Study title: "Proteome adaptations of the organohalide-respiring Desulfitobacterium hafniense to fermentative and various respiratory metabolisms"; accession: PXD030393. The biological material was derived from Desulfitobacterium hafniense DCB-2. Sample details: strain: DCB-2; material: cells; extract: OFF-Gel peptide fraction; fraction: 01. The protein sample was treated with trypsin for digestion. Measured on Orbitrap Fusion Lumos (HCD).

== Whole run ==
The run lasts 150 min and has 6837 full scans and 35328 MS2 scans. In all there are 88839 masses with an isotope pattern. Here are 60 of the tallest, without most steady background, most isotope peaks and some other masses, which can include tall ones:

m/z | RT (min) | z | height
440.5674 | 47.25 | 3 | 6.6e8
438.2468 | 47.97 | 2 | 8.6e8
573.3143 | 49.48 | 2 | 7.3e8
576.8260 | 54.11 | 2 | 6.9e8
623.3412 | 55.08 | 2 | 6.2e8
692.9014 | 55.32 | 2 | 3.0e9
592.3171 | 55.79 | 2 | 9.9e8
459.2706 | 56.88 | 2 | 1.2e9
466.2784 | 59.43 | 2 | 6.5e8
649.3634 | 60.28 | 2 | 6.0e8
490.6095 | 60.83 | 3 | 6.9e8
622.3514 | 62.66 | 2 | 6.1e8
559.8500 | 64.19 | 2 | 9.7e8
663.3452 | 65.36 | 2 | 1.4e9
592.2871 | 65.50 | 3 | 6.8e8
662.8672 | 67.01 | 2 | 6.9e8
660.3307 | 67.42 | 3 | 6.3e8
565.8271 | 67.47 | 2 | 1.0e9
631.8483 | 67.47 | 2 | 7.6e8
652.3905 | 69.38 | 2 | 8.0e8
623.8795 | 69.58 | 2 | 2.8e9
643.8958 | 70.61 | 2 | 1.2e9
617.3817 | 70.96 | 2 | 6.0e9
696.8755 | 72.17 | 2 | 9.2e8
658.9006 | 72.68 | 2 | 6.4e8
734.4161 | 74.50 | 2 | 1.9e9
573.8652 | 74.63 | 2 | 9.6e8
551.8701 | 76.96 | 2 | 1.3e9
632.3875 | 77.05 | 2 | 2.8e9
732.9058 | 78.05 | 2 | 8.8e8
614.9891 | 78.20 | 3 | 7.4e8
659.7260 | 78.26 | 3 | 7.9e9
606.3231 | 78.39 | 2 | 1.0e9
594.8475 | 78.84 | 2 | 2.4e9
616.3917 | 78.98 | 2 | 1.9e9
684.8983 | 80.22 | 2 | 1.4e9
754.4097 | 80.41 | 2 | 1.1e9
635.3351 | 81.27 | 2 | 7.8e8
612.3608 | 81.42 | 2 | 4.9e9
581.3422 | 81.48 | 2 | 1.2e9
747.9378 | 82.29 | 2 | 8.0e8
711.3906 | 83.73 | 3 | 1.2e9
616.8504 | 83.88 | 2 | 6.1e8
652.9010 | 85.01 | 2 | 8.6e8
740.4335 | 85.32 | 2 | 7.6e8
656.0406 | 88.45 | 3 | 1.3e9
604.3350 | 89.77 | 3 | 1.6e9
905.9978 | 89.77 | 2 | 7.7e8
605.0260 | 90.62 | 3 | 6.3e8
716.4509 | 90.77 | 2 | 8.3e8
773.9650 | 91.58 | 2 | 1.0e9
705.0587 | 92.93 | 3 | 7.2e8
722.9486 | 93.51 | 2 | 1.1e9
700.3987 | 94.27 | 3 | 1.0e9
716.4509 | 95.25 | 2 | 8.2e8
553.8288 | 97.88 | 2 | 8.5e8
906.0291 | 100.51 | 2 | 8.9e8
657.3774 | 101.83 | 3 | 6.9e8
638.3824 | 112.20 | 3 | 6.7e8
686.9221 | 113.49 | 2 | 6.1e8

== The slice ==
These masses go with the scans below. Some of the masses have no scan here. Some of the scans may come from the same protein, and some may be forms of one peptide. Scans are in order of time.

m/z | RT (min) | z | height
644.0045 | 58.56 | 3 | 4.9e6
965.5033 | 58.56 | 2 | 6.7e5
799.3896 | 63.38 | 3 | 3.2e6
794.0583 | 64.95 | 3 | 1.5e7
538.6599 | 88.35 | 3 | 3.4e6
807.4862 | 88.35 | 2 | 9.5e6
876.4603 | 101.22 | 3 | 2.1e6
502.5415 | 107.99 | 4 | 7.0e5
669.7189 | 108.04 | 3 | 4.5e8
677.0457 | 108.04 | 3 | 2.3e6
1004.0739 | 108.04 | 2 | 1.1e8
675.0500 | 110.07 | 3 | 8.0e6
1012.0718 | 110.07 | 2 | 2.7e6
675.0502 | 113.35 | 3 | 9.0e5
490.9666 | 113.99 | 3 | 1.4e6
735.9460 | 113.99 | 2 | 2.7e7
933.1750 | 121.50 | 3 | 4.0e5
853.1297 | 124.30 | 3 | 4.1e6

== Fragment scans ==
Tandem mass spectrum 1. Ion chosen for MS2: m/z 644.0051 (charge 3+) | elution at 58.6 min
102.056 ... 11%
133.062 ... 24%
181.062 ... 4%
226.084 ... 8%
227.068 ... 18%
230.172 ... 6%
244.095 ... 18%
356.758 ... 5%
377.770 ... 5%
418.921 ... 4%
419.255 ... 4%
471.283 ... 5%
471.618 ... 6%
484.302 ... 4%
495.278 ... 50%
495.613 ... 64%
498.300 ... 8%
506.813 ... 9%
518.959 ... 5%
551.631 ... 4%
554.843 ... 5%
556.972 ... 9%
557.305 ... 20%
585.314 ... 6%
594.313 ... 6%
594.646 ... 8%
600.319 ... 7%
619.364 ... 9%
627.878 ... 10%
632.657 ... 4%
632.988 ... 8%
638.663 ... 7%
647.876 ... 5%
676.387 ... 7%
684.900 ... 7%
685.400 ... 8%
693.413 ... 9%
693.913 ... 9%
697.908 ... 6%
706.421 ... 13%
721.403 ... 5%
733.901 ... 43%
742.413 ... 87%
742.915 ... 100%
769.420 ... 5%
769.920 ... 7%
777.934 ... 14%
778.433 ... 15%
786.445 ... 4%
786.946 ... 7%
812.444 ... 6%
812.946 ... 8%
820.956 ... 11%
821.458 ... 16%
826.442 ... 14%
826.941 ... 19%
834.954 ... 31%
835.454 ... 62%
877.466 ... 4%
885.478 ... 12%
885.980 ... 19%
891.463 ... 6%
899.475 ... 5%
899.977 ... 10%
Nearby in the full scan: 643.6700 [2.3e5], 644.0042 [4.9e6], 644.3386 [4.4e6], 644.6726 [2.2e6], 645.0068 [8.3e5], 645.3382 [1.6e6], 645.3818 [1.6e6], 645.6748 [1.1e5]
Matched peaks:
m/z 742.915: b11(2+) 13C
m/z 742.413: b11(2+)
m/z 835.454: b13(2+) 13C
m/z 733.901: b11-17(2+)
m/z 834.954: b13(2+)
m/z 133.062: y1
m/z 826.941: b13-17(2+) 13C
m/z 244.095: y2-18
m/z 778.433: b12(2+) 13C
m/z 826.442: b13-17(2+)
m/z 777.934: b12(2+)
m/z 102.056: imm(E)
m/z 627.878: b8(2+)
m/z 506.813: b6(2+)
m/z 619.364: b8-17(2+)
m/z 498.300: b6-17(2+)
m/z 685.400: b10(2+) 13C
m/z 676.387: b10-17(2+)
m/z 684.900: b10(2+)
m/z 769.920: b12-17(2+) 13C
m/z 230.172: cleaved tag
m/z 647.876: b9-17(2+)
m/z 769.420: b12-17(2+)
m/z 377.770: b4(2+)
m/z 554.843: b7-17(2+)
m/z 899.475: b14(2+)
First choice: (tmt)-IVRREELEGGDANEN
Assignment confidence: near certain
Lower-ranked matches: -

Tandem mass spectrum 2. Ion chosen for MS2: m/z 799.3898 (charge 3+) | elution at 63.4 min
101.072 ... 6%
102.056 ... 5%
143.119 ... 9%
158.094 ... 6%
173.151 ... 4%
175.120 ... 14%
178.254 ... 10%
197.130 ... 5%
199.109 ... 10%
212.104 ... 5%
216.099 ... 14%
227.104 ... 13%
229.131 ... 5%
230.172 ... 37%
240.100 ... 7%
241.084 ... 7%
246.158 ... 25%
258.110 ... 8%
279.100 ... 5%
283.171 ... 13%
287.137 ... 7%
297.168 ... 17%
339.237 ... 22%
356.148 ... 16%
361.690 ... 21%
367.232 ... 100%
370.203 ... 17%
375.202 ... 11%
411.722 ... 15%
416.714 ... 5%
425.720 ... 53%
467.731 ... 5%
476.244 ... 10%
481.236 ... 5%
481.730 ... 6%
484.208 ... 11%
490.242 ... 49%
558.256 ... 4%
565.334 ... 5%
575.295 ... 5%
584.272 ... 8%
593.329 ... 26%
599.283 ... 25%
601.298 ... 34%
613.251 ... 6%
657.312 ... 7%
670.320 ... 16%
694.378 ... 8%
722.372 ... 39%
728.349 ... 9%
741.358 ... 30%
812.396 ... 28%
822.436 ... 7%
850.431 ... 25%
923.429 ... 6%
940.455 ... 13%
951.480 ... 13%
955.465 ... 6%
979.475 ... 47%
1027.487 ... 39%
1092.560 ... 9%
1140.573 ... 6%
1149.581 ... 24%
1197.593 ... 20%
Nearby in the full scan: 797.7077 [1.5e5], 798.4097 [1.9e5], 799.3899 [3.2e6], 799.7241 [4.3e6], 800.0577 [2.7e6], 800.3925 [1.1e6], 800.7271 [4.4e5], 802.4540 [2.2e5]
Matched peaks: none made
First choice: unassigned

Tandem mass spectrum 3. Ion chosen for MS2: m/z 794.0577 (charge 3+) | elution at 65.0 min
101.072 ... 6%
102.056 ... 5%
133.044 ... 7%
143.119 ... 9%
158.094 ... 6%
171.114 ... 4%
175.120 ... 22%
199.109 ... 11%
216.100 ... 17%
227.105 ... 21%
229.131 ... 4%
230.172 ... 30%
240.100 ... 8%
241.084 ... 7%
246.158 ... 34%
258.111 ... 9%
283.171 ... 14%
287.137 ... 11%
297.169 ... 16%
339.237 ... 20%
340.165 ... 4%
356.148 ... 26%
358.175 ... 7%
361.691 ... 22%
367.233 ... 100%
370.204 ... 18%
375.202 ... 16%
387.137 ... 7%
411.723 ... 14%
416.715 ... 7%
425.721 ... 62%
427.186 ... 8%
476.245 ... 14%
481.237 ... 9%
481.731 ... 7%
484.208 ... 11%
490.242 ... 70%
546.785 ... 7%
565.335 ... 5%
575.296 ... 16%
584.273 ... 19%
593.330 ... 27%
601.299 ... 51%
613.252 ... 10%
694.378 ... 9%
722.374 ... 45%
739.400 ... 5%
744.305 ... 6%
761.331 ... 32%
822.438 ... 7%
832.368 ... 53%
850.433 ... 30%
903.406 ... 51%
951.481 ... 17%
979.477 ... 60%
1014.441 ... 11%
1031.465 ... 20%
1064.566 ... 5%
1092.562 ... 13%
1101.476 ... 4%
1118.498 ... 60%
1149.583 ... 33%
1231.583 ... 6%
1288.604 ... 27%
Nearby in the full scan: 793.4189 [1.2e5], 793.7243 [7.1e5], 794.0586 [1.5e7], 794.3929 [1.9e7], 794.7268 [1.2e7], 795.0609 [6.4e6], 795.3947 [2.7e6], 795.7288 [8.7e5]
Matched peaks:
m/z 367.233: b1
m/z 490.242: b6(2+)
m/z 425.721: b5(2+)
m/z 979.477: b6
m/z 1118.498: y10
m/z 832.368: y7
m/z 903.406: y8
m/z 601.299: y5
m/z 722.374: b4
m/z 246.158: y2
m/z 1149.583: b8
m/z 761.331: y6
m/z 850.433: b5
m/z 230.172: cleaved tag
m/z 1288.604: y12
m/z 593.330: b3
m/z 356.148: PEE internal
m/z 361.691: b4(2+)
m/z 175.120: y1
m/z 227.105: PE internal
m/z 1031.465: y9
m/z 339.237: a1
m/z 584.273: y5-17
m/z 216.100: SQ internal
m/z 951.481: a6
m/z 297.169: b3(2+)
m/z 375.202: y3
m/z 575.296: b8(2+)
m/z 1092.562: b7
m/z 199.109: PE-28 internal
m/z 1014.441: y9-17
m/z 287.137: SQA internal
m/z 484.208: PEEQ internal
m/z 613.252: PEEQE internal
m/z 258.111: EQ internal
m/z 143.119: IG-28 internal
m/z 694.378: a4
m/z 481.237: b6-18(2+)
m/z 427.186: PEEA internal
m/z 240.100: EQ-18 internal
m/z 822.438: a5
m/z 481.731: b6-17(2+)
m/z 546.785: b7(2+)
m/z 387.137: C(cam)PE internal
m/z 416.715: b5-18(2+)
m/z 133.044: imm(C(cam))
m/z 358.175: y3-17
m/z 101.072: imm(Q)
m/z 744.305: y6-17
m/z 1231.583: y11
m/z 158.094: y1-17
m/z 1064.566: a7
m/z 102.056: imm(E)
m/z 565.335: a3
m/z 171.114: IG internal
m/z 1101.476: y10-17
m/z 229.131: y2-17
First choice: (tmt)-HPEEQEIGISQAAC(cam)PEEAR
Assignment confidence: near certain
Lower-ranked matches: -

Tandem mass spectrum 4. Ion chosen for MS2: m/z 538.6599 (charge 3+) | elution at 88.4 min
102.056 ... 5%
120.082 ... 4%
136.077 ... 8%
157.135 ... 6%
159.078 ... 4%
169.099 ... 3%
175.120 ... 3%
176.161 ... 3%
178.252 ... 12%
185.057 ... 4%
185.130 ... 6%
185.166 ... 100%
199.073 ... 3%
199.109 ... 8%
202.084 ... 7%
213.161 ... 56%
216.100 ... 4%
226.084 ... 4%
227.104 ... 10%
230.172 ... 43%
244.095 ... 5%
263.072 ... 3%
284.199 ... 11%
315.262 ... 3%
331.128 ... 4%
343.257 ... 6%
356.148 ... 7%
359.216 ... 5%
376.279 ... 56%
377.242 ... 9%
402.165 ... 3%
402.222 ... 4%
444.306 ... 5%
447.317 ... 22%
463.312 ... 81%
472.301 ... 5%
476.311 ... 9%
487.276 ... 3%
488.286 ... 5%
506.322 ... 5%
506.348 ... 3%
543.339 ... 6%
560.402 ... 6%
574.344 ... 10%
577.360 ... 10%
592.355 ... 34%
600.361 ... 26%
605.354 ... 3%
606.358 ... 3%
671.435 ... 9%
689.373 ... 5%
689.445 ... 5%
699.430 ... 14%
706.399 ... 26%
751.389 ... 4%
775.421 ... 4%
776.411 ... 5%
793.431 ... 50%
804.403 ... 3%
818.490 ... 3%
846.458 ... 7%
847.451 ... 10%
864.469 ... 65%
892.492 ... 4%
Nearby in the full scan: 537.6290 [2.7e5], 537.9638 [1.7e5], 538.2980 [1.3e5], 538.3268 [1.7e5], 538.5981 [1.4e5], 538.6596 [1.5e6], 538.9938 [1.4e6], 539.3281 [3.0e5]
Matched peaks:
m/z 376.279: y1
m/z 230.172: cleaved tag
m/z 600.361: b4
m/z 447.317: y2
m/z 699.430: b5
m/z 671.435: y4-18
m/z 543.339: b3
m/z 560.402: y3
m/z 444.306: a2
m/z 102.056: imm(E)
m/z 689.445: y4
m/z 472.301: b2
m/z 359.216: b1
m/z 818.490: y5
First choice: (tmt)-ELAGVPEEIAK(tmt)
Assignment confidence: near certain
Lower-ranked matches: -

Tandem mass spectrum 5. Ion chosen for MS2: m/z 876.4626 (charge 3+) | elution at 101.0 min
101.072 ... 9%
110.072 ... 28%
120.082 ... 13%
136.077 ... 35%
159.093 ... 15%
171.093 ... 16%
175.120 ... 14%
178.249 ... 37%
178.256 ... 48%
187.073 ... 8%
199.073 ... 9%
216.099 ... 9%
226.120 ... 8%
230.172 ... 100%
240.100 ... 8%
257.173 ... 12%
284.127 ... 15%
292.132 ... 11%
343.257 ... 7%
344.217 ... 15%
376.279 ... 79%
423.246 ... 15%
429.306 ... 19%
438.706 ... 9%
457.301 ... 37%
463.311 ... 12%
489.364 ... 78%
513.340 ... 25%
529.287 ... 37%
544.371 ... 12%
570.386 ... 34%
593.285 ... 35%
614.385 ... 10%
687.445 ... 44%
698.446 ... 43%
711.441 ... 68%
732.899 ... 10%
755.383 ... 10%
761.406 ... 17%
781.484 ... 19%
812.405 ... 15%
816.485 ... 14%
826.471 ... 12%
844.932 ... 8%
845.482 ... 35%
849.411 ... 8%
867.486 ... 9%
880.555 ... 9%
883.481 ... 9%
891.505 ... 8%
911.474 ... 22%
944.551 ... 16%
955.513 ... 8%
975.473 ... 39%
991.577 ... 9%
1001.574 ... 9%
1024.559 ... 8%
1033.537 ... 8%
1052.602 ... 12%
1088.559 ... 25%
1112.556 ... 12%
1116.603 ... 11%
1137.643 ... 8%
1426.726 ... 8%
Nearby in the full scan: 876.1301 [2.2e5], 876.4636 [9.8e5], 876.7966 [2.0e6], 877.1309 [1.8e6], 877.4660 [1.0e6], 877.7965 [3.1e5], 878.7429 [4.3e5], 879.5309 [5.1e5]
Matched peaks:
m/z 230.172: cleaved tag
m/z 376.279: y1
m/z 711.441: y4
m/z 975.473: b7
m/z 529.287: b3-64
m/z 593.285: b3
m/z 110.072: imm(H)
m/z 1088.559: b8
m/z 513.340: y2
m/z 911.474: b7-64
m/z 761.406: y11-18(2+)
m/z 812.405: b6-64
m/z 159.093: imm(W)
m/z 284.127: PEG internal
m/z 257.173: y2(2+)
m/z 826.471: y5
m/z 755.383: b5-64
m/z 614.385: y3
m/z 867.486: y13-18(2+)
m/z 1024.559: b8-64
m/z 1426.726: y10
m/z 955.513: y6
m/z 1137.643: b9-64
First choice: (tmt)-TM(ox)DPEGVLIGEVWEDPTHK(tmt)
Assignment confidence: near certain
Lower-ranked matches: -

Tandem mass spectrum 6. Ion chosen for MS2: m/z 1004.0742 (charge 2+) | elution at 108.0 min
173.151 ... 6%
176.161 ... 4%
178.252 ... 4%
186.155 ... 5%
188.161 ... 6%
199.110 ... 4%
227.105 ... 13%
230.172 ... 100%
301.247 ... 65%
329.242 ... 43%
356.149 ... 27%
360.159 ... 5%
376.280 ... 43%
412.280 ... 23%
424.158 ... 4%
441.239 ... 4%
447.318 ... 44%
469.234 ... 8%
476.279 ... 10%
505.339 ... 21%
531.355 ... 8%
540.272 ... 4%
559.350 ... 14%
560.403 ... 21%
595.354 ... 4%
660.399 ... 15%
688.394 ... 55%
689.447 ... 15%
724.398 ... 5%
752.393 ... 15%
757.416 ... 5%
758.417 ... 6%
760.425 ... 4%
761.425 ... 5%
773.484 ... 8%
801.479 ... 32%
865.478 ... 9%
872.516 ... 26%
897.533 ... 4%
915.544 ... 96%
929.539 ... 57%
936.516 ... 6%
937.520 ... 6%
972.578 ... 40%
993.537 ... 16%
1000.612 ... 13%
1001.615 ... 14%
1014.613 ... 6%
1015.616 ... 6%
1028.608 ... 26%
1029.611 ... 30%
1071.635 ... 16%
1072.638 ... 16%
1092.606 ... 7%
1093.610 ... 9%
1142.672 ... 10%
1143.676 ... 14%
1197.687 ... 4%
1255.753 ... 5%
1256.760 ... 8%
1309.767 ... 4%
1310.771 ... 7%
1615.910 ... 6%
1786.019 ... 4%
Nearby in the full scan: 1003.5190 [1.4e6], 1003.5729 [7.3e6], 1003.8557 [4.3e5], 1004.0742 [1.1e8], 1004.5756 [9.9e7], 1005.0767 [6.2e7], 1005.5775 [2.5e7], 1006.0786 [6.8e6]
Compared with scan 4, the neutral mass is about 393.18 Da heavier. Recurring here: scan 4's y1, y2, y3 and y4. Moved by the same mass: scan 4's b1 to 752.393 (b4 here), b2 to 865.478 (b5 here), b3 to 936.516 (b6 here), b4 to 993.537 (b7 here), b5 to 1092.606 (b8 here).
Matched peaks:
m/z 230.172: cleaved tag
m/z 915.544: y6
m/z 301.247: a1
m/z 929.539: b7-64
m/z 688.394: b4-64
m/z 447.318: y2
m/z 329.242: b1
m/z 376.280: y1
m/z 801.479: b5-64
m/z 1029.611: b8-64 13C
m/z 356.149: PEE internal
m/z 1028.608: b8-64
m/z 872.516: b6-64
m/z 412.280: b2-64
m/z 560.403: y3
m/z 1072.638: y8 13C
m/z 1071.635: y8
m/z 993.537: b7
m/z 752.393: b4
m/z 689.447: y4
m/z 559.350: b3-64
m/z 1143.676: y9 13C
m/z 476.279: b2
m/z 1142.672: y9
m/z 865.478: b5
m/z 1093.610: b8 13C
m/z 469.234: PEEI internal
m/z 1092.606: b8
m/z 937.520: b6 13C
m/z 1015.616: y7 13C
m/z 1014.613: y7
m/z 936.516: b6
m/z 724.398: a4
m/z 1255.753: y10
m/z 897.533: y6-18
m/z 595.354: a3
m/z 540.272: PEEIA internal
m/z 424.158: M(ox)FE internal
First choice: (tmt)-VM(ox)FELAGVPEEIAK(tmt)
Assignment confidence: near certain
Lower-ranked matches: -

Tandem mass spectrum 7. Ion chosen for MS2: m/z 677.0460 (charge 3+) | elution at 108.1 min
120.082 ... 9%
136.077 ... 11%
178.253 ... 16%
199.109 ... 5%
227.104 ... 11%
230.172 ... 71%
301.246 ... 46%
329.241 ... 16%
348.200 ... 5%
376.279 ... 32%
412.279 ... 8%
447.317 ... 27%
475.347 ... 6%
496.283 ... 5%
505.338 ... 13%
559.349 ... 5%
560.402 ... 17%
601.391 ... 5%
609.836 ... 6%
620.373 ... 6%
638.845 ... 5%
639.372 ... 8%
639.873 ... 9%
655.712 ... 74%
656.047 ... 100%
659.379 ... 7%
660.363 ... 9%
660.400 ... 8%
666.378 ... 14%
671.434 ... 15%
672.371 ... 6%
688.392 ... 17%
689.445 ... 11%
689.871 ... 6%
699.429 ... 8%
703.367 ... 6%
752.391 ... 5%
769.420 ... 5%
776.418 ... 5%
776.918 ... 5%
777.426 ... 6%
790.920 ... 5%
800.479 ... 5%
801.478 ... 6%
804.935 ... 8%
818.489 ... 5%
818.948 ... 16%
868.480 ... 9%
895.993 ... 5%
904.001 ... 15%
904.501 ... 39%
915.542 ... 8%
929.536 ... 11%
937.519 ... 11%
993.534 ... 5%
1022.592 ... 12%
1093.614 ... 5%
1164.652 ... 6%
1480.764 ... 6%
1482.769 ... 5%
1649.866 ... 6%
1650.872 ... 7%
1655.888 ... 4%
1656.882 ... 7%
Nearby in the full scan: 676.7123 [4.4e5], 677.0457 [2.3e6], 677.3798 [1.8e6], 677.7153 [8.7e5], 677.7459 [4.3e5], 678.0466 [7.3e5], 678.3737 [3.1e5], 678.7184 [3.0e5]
Relative to scan 6, the neutral mass is about 21.98 Da heavier. The peaks in common include that scan's b1, b4, b7, y1, y2, y3 and y4. Moved by the same mass: that scan's y6 to 937.519, y8 to 1093.614, y9 to 1164.652.
Matched peaks:
m/z 656.047: parent-64(3+) 13C
m/z 655.712: parent-64(3+)
m/z 230.172: cleaved tag
m/z 301.246: a1
m/z 376.279: y1
m/z 447.317: y2
m/z 560.402: y3
m/z 688.392: b4-64
m/z 329.241: b1
m/z 671.434: y4-18
m/z 689.445: y4
m/z 937.519: y6
m/z 929.536: b7-64
m/z 639.873: y10(2+) 13C
m/z 120.082: imm(F)
m/z 639.372: y10(2+)
m/z 412.279: b2-64
m/z 777.426: y12(2+)
m/z 801.478: b5-64
m/z 1164.652: y9
m/z 752.391: b4
m/z 1093.614: y8
m/z 559.349: b3-64
m/z 993.534: b7
First choice: (tmt)-VM(ox)FELAGVPEEIAK(tmt) with a sodium ion in place of a proton (+21.982 Da); the site is not settled
Assignment confidence: very likely
Lower-ranked matches: -

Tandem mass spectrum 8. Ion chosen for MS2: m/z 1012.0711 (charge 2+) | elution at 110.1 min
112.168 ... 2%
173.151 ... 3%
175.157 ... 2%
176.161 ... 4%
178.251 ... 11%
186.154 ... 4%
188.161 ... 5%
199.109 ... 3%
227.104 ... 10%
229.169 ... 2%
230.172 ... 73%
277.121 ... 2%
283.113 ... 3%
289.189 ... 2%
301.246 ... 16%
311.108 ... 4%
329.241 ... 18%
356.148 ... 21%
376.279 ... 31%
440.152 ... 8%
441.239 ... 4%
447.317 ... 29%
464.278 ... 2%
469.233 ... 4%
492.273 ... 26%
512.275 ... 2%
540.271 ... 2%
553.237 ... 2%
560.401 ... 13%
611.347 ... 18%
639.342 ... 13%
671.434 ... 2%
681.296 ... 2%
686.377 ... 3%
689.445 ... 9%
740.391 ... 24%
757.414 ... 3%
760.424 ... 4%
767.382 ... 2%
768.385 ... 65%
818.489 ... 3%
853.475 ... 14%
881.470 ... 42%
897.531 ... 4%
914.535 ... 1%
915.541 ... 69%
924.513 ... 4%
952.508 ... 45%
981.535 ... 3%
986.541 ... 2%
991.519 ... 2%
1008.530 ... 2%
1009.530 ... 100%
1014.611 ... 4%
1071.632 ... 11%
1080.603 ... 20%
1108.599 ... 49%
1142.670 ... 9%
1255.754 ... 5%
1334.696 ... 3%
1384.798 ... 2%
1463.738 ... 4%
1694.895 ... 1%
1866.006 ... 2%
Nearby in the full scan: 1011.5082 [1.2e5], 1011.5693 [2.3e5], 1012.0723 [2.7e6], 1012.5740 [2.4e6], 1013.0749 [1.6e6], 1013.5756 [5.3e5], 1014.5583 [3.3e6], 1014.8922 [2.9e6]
Relative to scan 6, this peptide measures about 15.99 Da heavier. Shared peaks include scan 6's y2, y3, y4, y6, y7, y8, y9 and y10. Shifted by that mass: scan 6's b2 to 492.273, b4 to 768.385, b5 to 881.470, b6 to 952.508, b7 to 1009.530.
Matched peaks:
m/z 1009.530: b7
m/z 230.172: cleaved tag
m/z 915.541: y6
m/z 768.385: b4
m/z 1108.599: b8
m/z 952.508: b6
m/z 881.470: b5
m/z 376.279: y1
m/z 447.317: y2
m/z 492.273: b2
m/z 740.391: a4
m/z 356.148: PEE internal
m/z 1080.603: a8
m/z 329.241: b1
m/z 611.347: a3
m/z 301.246: a1
m/z 853.475: a5
m/z 639.342: b3
m/z 560.401: y3
m/z 1071.632: y8
m/z 227.104: PE internal
m/z 689.445: y4
m/z 1142.670: y9
m/z 440.152: M(diox)FE internal
m/z 1255.754: y10
m/z 469.233: PEEI internal
m/z 924.513: a6
m/z 1463.738: b11
m/z 1014.611: y7
m/z 897.531: y6-18
m/z 311.108: M(diox)F internal
m/z 818.489: y5
m/z 283.113: M(diox)F-28 internal
m/z 1334.696: b10
m/z 981.535: a7
m/z 199.109: PE-28 internal
m/z 464.278: a2
m/z 671.434: y4-18
m/z 1384.798: y11
m/z 277.121: FE internal
m/z 540.271: PEEIA internal
m/z 553.237: M(diox)FEL internal
m/z 991.519: b7-18
m/z 1694.895: y13
First choice: (tmt)-VM(diox)FELAGVPEEIAK(tmt)
Assignment confidence: very likely
Lower-ranked matches: -

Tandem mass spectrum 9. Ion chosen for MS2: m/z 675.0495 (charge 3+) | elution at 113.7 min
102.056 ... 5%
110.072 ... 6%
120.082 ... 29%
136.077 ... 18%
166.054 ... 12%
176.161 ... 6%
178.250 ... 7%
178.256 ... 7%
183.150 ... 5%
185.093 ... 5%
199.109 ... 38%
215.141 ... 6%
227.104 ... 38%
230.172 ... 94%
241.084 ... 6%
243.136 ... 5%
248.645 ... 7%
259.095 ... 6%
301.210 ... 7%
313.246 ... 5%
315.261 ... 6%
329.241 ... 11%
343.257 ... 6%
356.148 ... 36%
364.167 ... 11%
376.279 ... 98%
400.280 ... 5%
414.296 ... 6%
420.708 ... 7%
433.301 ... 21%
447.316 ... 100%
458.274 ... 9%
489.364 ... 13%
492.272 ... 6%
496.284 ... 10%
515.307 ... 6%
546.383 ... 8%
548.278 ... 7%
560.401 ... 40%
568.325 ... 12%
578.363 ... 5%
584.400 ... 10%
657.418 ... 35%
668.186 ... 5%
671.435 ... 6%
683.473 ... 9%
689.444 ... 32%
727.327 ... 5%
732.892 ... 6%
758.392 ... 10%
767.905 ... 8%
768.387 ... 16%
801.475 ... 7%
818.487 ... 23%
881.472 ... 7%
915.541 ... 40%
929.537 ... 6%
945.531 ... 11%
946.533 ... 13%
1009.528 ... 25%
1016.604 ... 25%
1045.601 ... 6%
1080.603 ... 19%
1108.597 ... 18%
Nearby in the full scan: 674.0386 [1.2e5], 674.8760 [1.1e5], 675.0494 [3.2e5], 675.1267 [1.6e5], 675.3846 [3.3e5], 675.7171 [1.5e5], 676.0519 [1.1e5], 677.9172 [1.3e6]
Same neutral mass as scan 8, in a different charge state, but 4 min later. Shared peaks include scan 8's b7, b8, y1, y2, y3, y4, y5 and y6.
Matched peaks:
m/z 447.316: y2
m/z 376.279: y1
m/z 230.172: cleaved tag
m/z 560.401: y3
m/z 915.541: y6
m/z 227.104: PE internal
m/z 199.109: PE-28 internal
m/z 356.148: PEE internal
m/z 689.444: y4
m/z 120.082: imm(F)
m/z 1009.528: b7
m/z 818.487: y5
m/z 1080.603: a8
m/z 1108.597: b8
m/z 768.387: b4
m/z 329.241: b1
m/z 458.274: y6(2+)
m/z 881.472: b5
m/z 215.141: EL-28 internal
m/z 671.435: y4-18
m/z 241.084: EE-18 internal
m/z 492.272: b2
m/z 259.095: EE internal
m/z 243.136: EL internal
m/z 102.056: imm(E)
First choice: (tmt)-VM(diox)FELAGVPEEIAK(tmt)
Assignment confidence: very likely
Lower-ranked matches: -

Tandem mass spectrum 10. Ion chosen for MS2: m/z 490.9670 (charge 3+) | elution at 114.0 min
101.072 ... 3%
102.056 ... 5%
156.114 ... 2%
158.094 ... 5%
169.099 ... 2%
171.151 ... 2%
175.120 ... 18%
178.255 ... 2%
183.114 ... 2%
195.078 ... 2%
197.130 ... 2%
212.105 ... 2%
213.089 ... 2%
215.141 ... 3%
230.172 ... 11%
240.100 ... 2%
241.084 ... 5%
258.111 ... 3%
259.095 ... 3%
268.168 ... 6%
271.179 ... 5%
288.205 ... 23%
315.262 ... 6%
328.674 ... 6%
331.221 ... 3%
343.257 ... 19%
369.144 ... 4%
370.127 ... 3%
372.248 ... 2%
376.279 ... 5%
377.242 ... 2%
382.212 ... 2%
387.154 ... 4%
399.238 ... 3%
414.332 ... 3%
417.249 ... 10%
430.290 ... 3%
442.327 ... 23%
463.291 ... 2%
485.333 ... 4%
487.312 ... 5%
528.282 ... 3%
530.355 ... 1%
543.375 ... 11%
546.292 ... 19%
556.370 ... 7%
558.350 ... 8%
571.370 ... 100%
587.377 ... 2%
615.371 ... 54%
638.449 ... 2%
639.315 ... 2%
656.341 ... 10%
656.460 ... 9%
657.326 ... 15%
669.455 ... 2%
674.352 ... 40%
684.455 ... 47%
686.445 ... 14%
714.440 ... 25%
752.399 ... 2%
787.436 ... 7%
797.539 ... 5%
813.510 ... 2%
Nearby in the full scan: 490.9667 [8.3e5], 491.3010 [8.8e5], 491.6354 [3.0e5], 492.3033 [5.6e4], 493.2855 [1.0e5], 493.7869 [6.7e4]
Matched peaks:
m/z 571.370: b3
m/z 684.455: b4
m/z 674.352: y5
m/z 442.327: b2
m/z 288.205: y2
m/z 343.257: b1
m/z 546.292: y4
m/z 175.120: y1
m/z 657.326: y5-17
m/z 230.172: cleaved tag
m/z 543.375: a3
m/z 656.341: y5-18
m/z 417.249: y3
m/z 656.460: a4
m/z 787.436: y6
m/z 315.262: a1
m/z 328.674: y5-18(2+)
m/z 158.094: y1-17
m/z 241.084: EE-18 internal
m/z 271.179: y2-17
m/z 102.056: imm(E)
m/z 797.539: b5
m/z 369.144: QEE-18 internal
m/z 387.154: QEE internal
m/z 414.332: a2
m/z 528.282: y4-18
m/z 101.072: imm(Q)
m/z 258.111: QE internal
m/z 259.095: EE internal
m/z 399.238: y3-18
m/z 240.100: QE-18 internal
First choice: (tmt)-LVELIQEEIR
Assignment confidence: near certain
Lower-ranked matches: -

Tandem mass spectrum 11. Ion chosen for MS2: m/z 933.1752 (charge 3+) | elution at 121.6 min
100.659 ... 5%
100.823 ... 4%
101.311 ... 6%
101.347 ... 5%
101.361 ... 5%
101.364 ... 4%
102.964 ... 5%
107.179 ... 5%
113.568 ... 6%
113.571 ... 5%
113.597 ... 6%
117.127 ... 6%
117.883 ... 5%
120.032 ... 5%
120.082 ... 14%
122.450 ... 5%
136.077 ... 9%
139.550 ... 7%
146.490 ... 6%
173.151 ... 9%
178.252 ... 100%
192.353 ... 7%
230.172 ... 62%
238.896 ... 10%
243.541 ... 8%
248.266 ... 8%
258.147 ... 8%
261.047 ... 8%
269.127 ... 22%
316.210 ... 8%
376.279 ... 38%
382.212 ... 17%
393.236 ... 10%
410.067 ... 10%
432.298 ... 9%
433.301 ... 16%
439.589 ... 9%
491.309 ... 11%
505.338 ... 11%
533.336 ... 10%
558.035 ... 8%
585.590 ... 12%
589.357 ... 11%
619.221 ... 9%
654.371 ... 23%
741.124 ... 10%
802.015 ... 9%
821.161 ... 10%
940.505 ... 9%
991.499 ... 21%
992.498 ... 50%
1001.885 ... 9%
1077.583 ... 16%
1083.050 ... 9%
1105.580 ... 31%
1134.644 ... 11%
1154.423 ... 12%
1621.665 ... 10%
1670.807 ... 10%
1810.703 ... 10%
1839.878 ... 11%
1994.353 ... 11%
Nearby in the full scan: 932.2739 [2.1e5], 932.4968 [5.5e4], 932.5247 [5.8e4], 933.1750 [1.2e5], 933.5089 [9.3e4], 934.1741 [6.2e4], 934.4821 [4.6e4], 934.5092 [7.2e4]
Matched peaks: none made
First choice: not identified

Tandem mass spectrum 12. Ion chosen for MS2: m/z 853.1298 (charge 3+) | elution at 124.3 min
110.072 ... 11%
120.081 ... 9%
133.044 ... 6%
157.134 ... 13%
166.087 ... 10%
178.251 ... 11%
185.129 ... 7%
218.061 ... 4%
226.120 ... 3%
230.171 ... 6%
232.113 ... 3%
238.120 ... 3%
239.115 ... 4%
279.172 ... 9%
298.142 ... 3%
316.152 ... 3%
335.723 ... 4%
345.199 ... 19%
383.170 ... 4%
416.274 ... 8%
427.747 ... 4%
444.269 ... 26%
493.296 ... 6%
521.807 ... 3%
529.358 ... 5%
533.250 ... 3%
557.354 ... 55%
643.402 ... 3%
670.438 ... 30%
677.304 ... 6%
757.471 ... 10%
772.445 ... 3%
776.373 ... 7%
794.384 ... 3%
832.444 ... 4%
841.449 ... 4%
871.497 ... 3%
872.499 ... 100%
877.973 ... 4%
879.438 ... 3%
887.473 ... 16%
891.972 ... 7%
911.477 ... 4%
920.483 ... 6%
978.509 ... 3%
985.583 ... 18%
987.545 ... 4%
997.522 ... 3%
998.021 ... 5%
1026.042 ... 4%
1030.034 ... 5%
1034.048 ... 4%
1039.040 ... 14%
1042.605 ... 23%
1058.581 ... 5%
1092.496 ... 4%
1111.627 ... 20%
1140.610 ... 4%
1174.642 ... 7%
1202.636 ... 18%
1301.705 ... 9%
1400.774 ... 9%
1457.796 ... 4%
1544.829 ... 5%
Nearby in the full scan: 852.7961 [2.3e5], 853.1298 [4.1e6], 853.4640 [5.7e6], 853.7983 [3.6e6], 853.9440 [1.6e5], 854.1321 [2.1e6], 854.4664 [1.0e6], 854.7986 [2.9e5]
Matched peaks:
m/z 872.499: b6
m/z 557.354: b3
m/z 670.438: b4
m/z 444.269: b2
m/z 1042.605: b8
m/z 345.199: b1
m/z 985.583: b7
m/z 1202.636: b9
m/z 1039.040: b19-18(2+)
m/z 157.134: IA-28 internal
m/z 110.072: imm(H)
m/z 166.087: y1
m/z 757.471: b5
m/z 1301.705: b10
m/z 120.081: imm(F)
m/z 279.172: y2
m/z 1400.774: b11
m/z 416.274: a2
m/z 891.972: b15(2+)
m/z 185.129: IA internal
m/z 1174.642: a9
m/z 230.171: cleaved tag
m/z 133.044: imm(C(cam))
m/z 920.483: b16(2+)
m/z 529.358: a3
m/z 998.021: b18(2+) 13C
m/z 1544.829: b13
m/z 832.444: b14-18(2+)
m/z 218.061: GC(cam) internal
m/z 239.115: HT internal
m/z 911.477: b16-18(2+)
m/z 383.170: GSHT internal
m/z 1457.796: b12
m/z 841.449: b14(2+)
m/z 997.522: b18(2+)
m/z 298.142: ISD-18 internal
m/z 316.152: ISD internal
First choice: (tmt)-DVIISDIGC(cam)VVGSHTGPGTIALF
Assignment confidence: near certain
Lower-ranked matches: -

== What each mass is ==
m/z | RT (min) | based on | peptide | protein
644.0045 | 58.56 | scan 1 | (tmt)-IVRREELEGGDANEN | rplP
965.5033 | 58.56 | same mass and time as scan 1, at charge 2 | (tmt)-IVRREELEGGDANEN | rplP
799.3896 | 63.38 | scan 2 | unknown | -
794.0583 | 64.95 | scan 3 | (tmt)-HPEEQEIGISQAAC(cam)PEEAR | DegV family protein (B8FWG0)
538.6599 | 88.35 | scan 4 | (tmt)-ELAGVPEEIAK(tmt) | rplP
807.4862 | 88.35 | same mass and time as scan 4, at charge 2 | (tmt)-ELAGVPEEIAK(tmt) | rplP
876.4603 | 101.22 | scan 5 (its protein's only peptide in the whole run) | (tmt)-TM(ox)DPEGVLIGEVWEDPTHK(tmt) | 4-alpha-glucanotransferase (B8G1G2) (rests on one peptide)
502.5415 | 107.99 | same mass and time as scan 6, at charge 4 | (tmt)-VM(ox)FELAGVPEEIAK(tmt) | rplP
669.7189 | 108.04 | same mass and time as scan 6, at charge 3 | (tmt)-VM(ox)FELAGVPEEIAK(tmt) | rplP
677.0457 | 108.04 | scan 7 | (tmt)-VM(ox)FELAGVPEEIAK(tmt), carrying a sodium ion in place of a proton (+21.982 Da) at an undetermined site | rplP
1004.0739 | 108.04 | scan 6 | (tmt)-VM(ox)FELAGVPEEIAK(tmt) | rplP
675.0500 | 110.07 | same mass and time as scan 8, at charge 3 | (tmt)-VM(diox)FELAGVPEEIAK(tmt) | rplP
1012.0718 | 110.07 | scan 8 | (tmt)-VM(diox)FELAGVPEEIAK(tmt) | rplP
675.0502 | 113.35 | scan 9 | (tmt)-VM(diox)FELAGVPEEIAK(tmt) | rplP
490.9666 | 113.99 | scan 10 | (tmt)-LVELIQEEIR | DegV family protein (B8FWG0)
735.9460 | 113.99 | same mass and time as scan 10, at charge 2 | (tmt)-LVELIQEEIR | DegV family protein (B8FWG0)
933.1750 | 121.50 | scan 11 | unknown | -
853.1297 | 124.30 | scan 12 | (tmt)-DVIISDIGC(cam)VVGSHTGPGTIALF | DegV family protein (B8FWG0)

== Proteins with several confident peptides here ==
- Scans 1, 4, 6, 7, 8 and 9: 3 peptides of Large ribosomal subunit protein uL16 (rplP, B8G1X3). These scans cover residues 102-115 and 131-145 of its 145 residues.
- Scans 3, 10 and 12: 3 peptides of DegV family protein (Dhaf_2746, B8FWG0). These scans cover residues 214-242 and 256-278 of its 281 residues.